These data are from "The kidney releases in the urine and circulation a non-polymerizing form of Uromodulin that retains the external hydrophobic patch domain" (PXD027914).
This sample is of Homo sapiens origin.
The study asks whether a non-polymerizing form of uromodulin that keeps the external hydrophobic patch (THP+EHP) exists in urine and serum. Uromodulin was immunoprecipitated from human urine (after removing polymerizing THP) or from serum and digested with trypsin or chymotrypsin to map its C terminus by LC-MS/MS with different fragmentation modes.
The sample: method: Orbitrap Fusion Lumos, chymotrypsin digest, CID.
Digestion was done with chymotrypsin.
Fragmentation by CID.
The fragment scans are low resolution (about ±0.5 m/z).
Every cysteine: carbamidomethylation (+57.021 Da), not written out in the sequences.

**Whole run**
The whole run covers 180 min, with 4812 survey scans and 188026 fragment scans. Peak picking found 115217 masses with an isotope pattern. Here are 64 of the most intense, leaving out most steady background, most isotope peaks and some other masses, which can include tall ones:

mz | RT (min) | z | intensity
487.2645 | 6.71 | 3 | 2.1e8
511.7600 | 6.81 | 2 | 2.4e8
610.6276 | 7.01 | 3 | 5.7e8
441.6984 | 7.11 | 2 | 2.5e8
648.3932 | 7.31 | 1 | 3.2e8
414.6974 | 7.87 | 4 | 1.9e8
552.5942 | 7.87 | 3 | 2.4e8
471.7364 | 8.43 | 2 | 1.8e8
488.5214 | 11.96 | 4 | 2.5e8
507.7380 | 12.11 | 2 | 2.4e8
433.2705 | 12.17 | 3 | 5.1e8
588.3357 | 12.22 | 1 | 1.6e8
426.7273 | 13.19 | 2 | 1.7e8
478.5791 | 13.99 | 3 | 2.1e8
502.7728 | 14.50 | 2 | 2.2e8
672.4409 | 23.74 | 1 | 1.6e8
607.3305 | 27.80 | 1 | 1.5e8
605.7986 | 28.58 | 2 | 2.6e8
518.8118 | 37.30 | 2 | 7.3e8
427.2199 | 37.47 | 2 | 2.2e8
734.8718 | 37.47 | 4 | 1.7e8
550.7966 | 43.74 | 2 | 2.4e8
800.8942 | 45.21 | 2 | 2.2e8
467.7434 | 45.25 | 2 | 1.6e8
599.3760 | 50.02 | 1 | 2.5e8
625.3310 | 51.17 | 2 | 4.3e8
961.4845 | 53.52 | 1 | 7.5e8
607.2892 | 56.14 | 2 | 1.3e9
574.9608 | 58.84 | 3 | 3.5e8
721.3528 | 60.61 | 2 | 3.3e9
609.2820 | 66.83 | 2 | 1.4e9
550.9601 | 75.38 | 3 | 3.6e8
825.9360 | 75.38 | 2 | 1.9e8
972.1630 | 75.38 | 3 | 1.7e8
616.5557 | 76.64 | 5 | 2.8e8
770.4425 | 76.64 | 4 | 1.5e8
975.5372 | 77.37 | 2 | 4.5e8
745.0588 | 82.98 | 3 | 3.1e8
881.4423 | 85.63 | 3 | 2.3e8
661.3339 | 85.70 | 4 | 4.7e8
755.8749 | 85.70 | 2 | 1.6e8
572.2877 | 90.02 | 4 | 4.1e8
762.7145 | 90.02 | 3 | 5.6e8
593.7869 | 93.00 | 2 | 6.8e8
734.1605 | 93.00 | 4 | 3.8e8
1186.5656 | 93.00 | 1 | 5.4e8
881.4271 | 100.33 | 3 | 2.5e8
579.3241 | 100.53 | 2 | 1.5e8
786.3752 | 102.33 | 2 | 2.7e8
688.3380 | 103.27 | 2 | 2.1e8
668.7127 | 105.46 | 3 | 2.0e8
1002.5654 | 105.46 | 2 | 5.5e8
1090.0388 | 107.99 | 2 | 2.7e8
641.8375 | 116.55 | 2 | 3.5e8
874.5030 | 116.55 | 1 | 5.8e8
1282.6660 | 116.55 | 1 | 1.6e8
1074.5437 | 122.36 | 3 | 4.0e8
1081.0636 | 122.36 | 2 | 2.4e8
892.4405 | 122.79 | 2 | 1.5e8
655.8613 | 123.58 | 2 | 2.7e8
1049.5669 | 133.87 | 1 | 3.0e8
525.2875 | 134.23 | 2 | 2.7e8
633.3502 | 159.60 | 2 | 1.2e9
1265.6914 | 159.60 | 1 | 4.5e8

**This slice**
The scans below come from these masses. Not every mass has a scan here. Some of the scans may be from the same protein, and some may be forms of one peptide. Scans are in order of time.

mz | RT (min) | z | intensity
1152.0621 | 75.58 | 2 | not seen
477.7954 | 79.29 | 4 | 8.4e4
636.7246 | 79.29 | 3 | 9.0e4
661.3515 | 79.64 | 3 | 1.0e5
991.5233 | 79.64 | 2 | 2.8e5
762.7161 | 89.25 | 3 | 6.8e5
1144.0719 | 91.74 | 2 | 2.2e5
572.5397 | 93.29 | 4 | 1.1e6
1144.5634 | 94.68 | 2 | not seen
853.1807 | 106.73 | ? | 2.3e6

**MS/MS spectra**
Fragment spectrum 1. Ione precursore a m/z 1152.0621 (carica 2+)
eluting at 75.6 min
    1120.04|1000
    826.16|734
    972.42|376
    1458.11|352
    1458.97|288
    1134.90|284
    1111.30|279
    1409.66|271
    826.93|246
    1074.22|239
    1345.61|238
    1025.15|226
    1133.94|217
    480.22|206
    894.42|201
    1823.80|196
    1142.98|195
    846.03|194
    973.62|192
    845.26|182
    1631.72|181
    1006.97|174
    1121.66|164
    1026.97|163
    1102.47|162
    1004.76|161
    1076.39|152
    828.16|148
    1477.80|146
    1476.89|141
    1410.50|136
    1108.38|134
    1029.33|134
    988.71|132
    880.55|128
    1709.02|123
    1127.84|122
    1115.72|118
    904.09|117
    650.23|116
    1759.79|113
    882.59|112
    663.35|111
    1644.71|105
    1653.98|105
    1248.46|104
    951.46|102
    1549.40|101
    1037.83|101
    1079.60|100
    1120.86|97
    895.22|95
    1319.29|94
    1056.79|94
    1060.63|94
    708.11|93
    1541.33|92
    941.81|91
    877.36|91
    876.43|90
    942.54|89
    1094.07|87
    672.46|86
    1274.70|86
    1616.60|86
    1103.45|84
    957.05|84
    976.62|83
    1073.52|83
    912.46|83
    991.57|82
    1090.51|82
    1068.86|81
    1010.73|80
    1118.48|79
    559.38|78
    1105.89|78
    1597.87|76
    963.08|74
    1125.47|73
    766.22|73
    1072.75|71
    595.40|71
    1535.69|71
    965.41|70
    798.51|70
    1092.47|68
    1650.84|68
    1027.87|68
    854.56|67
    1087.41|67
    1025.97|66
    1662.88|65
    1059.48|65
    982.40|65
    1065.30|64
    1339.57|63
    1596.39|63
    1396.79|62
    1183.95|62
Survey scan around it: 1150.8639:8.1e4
Best hit: RSVSELPIM(ox)HQDWLN(deam)GKEF 99%
Peak labels: 480.22 y4, 595.40 y5, 894.42 y7, 1274.70 y10, 1631.72 y13, 1074.22 y18^2, 559.38 b5, 672.46 b6, 882.59 b8, 1409.66 b12, 798.51 b13^2, 1823.80 b15, 876.43 y7-H2O, 877.36 y7-NH3, 972.42 y16-H2O^2, 854.56 a8, 1142.98 p-H2O^2, 895.22 y7 isotope, 1410.50 b12 isotope

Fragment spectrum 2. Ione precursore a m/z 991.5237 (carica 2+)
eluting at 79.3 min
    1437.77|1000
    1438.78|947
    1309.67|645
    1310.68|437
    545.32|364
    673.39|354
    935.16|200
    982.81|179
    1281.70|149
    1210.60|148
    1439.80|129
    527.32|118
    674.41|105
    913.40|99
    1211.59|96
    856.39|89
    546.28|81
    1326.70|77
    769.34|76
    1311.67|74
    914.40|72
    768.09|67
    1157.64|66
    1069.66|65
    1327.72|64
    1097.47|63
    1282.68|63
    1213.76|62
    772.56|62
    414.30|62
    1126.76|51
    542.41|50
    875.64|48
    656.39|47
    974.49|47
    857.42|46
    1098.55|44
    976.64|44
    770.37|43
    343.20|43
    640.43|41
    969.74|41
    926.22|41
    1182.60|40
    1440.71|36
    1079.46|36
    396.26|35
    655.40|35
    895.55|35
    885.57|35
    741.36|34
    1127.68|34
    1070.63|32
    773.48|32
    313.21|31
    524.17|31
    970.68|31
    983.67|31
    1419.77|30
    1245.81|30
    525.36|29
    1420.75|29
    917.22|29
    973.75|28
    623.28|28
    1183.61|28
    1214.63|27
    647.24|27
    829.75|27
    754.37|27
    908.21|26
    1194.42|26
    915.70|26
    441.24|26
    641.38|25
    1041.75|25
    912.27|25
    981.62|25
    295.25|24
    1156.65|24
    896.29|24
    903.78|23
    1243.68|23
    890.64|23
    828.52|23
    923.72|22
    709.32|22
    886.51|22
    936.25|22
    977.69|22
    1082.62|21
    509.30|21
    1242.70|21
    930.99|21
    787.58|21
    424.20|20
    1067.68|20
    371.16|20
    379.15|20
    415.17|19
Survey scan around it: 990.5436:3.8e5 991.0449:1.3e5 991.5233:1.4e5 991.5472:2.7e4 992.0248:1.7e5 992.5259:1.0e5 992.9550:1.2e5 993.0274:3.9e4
Best hit: (ac)-EVQLQESGPSLVKPSQTL 99%
Peak labels: 545.32 y5, 673.39 y6, 772.56 y7, 885.57 y8, 1069.66 y10, 1213.76 y12, 640.43 b5, 769.34 b6, 856.39 b7, 913.40 b8, 1097.47 b10, 1210.60 b11, 1309.67 b12, 1437.77 b13, 343.20 y3-H2O, 527.32 y5-H2O, 655.40 y6-H2O, 656.39 y6-NH3, 623.28 b5-NH3, 1079.46 b10-H2O, 1419.77 b13-H2O, 371.16 a3, 741.36 a6, 1182.60 a11, 1281.70 a12, 982.81 p-H2O^2, 546.28 y5 isotope, 674.41 y6 isotope, 770.37 b6 isotope, 773.48 y7 isotope, 857.42 b7 isotope, 886.51 y8 isotope, 914.40 b8 isotope, 1070.63 y10 isotope, 1098.55 b10 isotope, 1211.59 b11 isotope, 1214.63 y12 isotope, 1310.68 b12 isotope, 1438.78 b13 isotope

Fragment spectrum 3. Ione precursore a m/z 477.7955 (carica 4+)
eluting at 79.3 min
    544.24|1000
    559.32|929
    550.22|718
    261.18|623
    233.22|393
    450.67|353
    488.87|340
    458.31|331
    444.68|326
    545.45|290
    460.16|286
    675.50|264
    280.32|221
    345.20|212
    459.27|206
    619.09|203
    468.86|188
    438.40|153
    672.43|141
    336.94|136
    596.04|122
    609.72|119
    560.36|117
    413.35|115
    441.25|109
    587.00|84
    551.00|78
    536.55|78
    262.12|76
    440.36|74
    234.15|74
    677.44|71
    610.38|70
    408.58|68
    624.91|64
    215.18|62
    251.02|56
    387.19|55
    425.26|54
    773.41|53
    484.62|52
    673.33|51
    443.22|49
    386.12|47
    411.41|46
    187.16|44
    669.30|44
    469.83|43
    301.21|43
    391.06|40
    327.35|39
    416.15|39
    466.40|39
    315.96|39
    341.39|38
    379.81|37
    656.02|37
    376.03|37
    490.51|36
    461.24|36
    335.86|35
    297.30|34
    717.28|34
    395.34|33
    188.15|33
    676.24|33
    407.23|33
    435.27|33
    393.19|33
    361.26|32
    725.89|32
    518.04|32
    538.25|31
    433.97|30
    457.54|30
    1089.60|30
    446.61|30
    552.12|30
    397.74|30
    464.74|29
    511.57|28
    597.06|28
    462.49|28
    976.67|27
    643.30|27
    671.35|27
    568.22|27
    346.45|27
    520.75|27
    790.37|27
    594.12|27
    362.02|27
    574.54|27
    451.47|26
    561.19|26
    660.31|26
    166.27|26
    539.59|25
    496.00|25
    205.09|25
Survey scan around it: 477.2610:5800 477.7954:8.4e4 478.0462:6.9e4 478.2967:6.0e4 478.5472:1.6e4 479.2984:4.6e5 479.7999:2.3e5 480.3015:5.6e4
Best hit: IFPPKPKDVLTITLTPK 99%
Peak labels: 345.20 y3, 458.31 y4, 559.32 y5, 280.32 y5^2, 672.43 y6, 336.94 y6^2, 550.22 y15^3, 261.18 b2, 619.09 b11^2, 675.50 b12^2, 450.67 b12^3, 441.25 y4-NH3, 233.22 a2, 560.36 y5 isotope, 673.33 y6 isotope

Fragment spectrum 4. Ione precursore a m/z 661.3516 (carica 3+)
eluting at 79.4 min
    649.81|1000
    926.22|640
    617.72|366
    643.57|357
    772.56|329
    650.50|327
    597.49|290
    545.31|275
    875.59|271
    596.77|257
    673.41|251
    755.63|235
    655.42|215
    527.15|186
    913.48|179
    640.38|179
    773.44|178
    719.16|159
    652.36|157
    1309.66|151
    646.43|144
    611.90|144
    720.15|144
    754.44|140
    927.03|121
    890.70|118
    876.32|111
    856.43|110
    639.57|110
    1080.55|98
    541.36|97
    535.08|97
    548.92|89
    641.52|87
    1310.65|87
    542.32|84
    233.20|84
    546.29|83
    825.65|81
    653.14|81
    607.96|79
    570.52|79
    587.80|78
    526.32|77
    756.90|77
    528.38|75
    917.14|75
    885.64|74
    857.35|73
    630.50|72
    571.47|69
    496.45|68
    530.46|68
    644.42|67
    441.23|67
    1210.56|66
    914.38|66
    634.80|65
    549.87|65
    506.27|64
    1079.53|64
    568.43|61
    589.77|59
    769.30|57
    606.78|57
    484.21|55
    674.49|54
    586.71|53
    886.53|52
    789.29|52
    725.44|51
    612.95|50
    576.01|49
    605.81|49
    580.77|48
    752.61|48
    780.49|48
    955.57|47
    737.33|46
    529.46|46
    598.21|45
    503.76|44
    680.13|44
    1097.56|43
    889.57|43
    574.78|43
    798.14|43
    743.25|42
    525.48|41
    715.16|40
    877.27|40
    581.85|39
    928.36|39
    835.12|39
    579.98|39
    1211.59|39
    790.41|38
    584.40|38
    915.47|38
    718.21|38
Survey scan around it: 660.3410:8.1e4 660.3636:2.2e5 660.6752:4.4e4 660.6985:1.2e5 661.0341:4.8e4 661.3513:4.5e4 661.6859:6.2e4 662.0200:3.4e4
Same neutral mass as scan 2, at another charge and at about the same time. Shared peaks include scan 2's b8, b10, b11, b12, y5, y6, y7 and y8.
Best hit: (ac)-EVQLQESGPSLVKPSQTL 99%
Peak labels: 233.20 y2, 545.31 y5, 673.41 y6, 772.56 y7, 885.64 y8, 640.38 b5, 856.43 b7, 913.48 b8, 1097.56 b10, 1210.56 b11, 605.81 b11^2, 1309.66 b12, 875.59 b16^2, 926.22 b17^2, 754.44 y7-H2O, 1079.53 b10-H2O, 1080.55 b10-NH3, 646.43 b12-H2O^2, 546.29 y5 isotope, 641.52 b5 isotope, 674.49 y6 isotope, 773.44 y7 isotope, 857.35 b7 isotope, 886.53 y8 isotope, 914.38 b8 isotope, 1211.59 b11 isotope, 1310.65 b12 isotope

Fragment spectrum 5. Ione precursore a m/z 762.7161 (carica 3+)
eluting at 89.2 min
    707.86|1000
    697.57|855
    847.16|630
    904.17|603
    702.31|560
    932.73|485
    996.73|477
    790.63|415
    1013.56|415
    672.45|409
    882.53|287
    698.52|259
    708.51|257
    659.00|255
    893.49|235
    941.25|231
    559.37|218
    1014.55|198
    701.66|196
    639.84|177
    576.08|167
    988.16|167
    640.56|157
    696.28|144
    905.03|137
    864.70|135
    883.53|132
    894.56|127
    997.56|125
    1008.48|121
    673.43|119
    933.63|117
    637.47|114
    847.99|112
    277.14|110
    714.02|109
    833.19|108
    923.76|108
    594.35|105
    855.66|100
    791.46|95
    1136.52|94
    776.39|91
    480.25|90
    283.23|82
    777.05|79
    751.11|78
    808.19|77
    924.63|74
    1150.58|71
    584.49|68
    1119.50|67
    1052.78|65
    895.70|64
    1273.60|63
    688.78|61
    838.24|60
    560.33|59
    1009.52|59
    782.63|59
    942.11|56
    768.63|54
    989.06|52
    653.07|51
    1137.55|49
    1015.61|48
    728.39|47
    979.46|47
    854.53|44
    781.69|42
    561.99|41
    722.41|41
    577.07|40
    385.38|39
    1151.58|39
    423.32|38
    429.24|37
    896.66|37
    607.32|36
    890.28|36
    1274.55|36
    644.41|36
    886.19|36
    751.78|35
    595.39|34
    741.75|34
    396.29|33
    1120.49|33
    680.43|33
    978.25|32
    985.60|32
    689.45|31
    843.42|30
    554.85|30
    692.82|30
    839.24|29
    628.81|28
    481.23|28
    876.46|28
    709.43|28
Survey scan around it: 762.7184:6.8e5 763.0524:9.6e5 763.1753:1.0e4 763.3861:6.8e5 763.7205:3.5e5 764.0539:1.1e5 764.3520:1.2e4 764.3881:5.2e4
Relative to scan 1, the neutral mass is about 16.98 Da lighter. Recurring here: scan 1's b5, b6, b8 and y4.
Best hit: RSVSELPIMHQDWLNGKEF 99%
Peak labels: 423.32 y3, 480.25 y4, 594.35 y5, 893.49 y7, 1008.48 y8, 1136.52 y9, 1273.60 y10, 637.47 y10^2, 864.70 y14^2, 559.37 b5, 672.45 b6, 882.53 b8, 1013.56 b9, 1150.58 b10, 576.08 b10^2, 639.84 b11^2, 697.57 b12^2, 790.63 b13^2, 847.16 b14^2, 904.17 b15^2, 932.73 b16^2, 996.73 b17^2, 707.86 b18^3, 277.14 y2-H2O, 689.45 y6-H2O, 876.46 y7-NH3, 855.66 y14-H2O^2, 481.23 y4 isotope, 560.33 b5 isotope, 595.39 y5 isotope, 673.43 b6 isotope, 883.53 b8 isotope, 894.56 y7 isotope, 1009.52 y8 isotope, 1014.55 b9 isotope, 1137.55 y9 isotope, 1151.58 b10 isotope, 1274.55 y10 isotope

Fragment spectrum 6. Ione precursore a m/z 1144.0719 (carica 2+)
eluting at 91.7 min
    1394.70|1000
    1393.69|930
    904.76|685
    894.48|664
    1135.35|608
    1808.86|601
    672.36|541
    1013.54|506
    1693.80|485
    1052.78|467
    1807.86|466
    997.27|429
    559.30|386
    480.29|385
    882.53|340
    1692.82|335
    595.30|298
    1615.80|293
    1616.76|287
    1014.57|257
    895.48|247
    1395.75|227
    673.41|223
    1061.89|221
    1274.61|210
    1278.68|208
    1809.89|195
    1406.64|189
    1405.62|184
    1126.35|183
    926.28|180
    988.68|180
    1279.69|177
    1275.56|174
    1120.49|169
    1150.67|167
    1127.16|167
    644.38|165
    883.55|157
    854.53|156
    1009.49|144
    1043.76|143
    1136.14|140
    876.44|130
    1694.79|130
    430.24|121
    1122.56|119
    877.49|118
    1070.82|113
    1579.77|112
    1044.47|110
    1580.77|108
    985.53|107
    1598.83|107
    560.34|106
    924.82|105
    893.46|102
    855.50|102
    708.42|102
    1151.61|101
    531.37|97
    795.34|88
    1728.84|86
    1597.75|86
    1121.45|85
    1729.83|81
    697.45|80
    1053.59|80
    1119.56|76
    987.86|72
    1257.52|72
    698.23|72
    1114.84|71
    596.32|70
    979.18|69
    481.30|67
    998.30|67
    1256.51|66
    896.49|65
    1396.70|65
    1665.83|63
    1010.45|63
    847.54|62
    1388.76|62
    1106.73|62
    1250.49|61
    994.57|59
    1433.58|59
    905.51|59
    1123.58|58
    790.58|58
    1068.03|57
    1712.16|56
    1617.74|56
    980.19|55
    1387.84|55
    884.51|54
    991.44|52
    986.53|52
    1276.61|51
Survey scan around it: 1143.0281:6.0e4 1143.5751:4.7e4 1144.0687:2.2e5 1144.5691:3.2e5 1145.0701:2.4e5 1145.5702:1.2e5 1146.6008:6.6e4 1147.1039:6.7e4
Against scan 5, this peptide measures about 1.00 Da heavier. The peaks in common include scan 5's b5, b6, b8, b9, b10, b12^2 and y4.
Best hit: RSVSELPIMHQDWLN(deam)GKEF 90%
Peak labels: 480.29 y4, 595.30 y5, 708.42 y6, 894.48 y7, 1009.49 y8, 1274.61 y10, 1405.62 y11, 1615.80 y13, 1728.84 y14, 430.24 b4, 559.30 b5, 672.36 b6, 882.53 b8, 1013.54 b9, 1150.67 b10, 1278.68 b11, 1393.69 b12, 697.45 b12^2, 1579.77 b13, 1692.82 b14, 1807.86 b15, 904.76 b15^2, 997.27 b17^2, 876.44 y7-H2O, 991.44 y8-H2O, 1119.56 y9-H2O, 1120.49 y9-NH3, 1256.51 y10-H2O, 1257.52 y10-NH3, 1388.76 y11-NH3, 1597.75 y13-H2O, 531.37 a5, 644.38 a6, 854.53 a8, 985.53 a9, 1135.35 p-H2O^2, 481.30 y4 isotope, 560.34 b5 isotope, 596.32 y5 isotope, 673.41 b6 isotope, 883.55 b8 isotope, 895.48 y7 isotope, 1010.45 y8 isotope, 1014.57 b9 isotope, 1121.45 y9-NH3 isotope, 1151.61 b10 isotope, 1275.56 y10 isotope, 1279.69 b11 isotope, 1394.70 b12 isotope, 1406.64 y11 isotope, 1580.77 b13 isotope, 1616.76 y13 isotope, 1729.83 y14 isotope, 1808.86 b15 isotope

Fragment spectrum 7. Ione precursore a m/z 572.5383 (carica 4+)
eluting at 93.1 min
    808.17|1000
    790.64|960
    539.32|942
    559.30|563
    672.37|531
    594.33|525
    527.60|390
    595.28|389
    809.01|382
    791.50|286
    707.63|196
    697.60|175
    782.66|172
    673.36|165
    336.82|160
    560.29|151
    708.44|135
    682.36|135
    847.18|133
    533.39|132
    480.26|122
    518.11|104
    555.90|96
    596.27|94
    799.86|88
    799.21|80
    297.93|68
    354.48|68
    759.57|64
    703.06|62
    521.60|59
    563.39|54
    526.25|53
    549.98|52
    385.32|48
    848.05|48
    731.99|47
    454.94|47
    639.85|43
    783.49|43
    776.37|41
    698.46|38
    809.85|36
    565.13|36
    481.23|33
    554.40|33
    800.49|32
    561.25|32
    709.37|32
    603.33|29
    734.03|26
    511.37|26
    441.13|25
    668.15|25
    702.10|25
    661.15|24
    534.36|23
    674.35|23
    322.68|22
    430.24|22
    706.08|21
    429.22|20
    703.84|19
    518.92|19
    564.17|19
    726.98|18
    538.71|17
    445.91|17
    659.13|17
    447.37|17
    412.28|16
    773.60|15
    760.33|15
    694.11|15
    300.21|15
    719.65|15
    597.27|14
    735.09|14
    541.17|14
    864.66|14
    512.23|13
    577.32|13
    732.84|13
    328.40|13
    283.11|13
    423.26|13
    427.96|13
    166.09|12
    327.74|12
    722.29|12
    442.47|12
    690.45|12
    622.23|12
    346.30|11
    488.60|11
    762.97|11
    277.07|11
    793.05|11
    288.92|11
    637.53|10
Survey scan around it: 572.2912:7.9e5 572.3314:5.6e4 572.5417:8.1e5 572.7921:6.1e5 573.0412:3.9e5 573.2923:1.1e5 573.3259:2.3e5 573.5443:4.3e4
Best hit: RSVSELPIMHQDWLNGKEF at M+1 55%; alternatively RSVSELPIMHQDWLN(deam)GKEF 35%
Peak labels (top candidate): 480.26 y4, 594.33 y5, 759.57 y12^2, 808.17 y13^2, 539.32 y13^3, 430.24 b4, 559.30 b5, 672.37 b6, 336.82 b6^2, 639.85 b11^2, 697.60 b12^2, 790.64 b13^2, 527.60 b13^3, 847.18 b14^2, 481.23 y4 isotope, 560.29 b5 isotope, 673.36 b6 isotope

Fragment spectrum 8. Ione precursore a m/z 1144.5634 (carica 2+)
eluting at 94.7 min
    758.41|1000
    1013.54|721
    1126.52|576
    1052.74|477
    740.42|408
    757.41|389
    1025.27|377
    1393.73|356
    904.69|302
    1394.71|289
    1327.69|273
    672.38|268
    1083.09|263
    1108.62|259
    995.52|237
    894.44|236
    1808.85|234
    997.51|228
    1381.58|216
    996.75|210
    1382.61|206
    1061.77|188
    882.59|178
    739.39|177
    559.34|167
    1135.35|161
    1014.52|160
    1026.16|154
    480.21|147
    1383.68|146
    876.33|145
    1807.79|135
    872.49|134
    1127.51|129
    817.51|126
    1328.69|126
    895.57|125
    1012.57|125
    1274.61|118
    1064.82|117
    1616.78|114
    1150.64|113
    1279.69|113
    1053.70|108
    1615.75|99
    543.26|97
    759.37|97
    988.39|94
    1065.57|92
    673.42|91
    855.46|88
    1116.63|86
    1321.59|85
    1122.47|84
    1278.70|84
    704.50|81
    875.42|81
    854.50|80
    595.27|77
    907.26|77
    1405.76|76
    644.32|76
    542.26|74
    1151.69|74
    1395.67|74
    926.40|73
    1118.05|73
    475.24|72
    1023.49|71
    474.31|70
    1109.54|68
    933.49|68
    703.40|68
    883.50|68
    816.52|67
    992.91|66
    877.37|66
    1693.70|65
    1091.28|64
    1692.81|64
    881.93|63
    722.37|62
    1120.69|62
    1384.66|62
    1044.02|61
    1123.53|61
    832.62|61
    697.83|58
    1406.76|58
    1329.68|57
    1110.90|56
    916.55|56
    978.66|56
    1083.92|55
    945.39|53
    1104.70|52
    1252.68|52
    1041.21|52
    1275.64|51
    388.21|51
Best hit: RSVSELPIMHQDWLN(deam)GKEF at M+1 85%; alternatively RSVSELPIMHQ(deam)DWLN(deam)GKEF 5%
The 1 Da shift has two readings: isotope or deamidation.
Peak labels (top candidate): 480.21 y4, 595.27 y5, 894.44 y7, 1274.61 y10, 1405.76 y11, 703.40 y11^2, 1615.75 y13, 559.34 b5, 672.38 b6, 882.59 b8, 1013.54 b9, 1150.64 b10, 1278.70 b11, 1393.73 b12, 1692.81 b14, 1807.79 b15, 904.69 b15^2, 1061.77 b18^2, 542.26 b5-NH3, 995.52 b9-H2O, 1052.74 b18-H2O^2, 644.32 a6, 854.50 a8, 1135.35 p-H2O^2, 673.42 b6 isotope, 883.50 b8 isotope, 895.57 y7 isotope, 1014.52 b9 isotope, 1151.69 b10 isotope, 1275.64 y10 isotope, 1394.71 b12 isotope, 1406.76 y11 isotope, 1616.78 y13 isotope, 1693.70 b14 isotope

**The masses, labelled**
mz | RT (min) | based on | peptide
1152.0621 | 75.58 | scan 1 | RSVSELPIM(ox)HQDWLN(deam)GKEF
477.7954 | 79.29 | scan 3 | IFPPKPKDVLTITLTPK
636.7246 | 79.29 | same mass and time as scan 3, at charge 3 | IFPPKPKDVLTITLTPK
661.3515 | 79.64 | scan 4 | (ac)-EVQLQESGPSLVKPSQTL
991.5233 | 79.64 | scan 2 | (ac)-EVQLQESGPSLVKPSQTL
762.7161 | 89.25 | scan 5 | RSVSELPIMHQDWLNGKEF
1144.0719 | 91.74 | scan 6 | RSVSELPIMHQDWLN(deam)GKEF
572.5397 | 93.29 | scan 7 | RSVSELPIMHQDWLNGKEF at M+1 (modification uncertain)
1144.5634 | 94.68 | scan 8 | RSVSELPIMHQDWLN(deam)GKEF at M+1
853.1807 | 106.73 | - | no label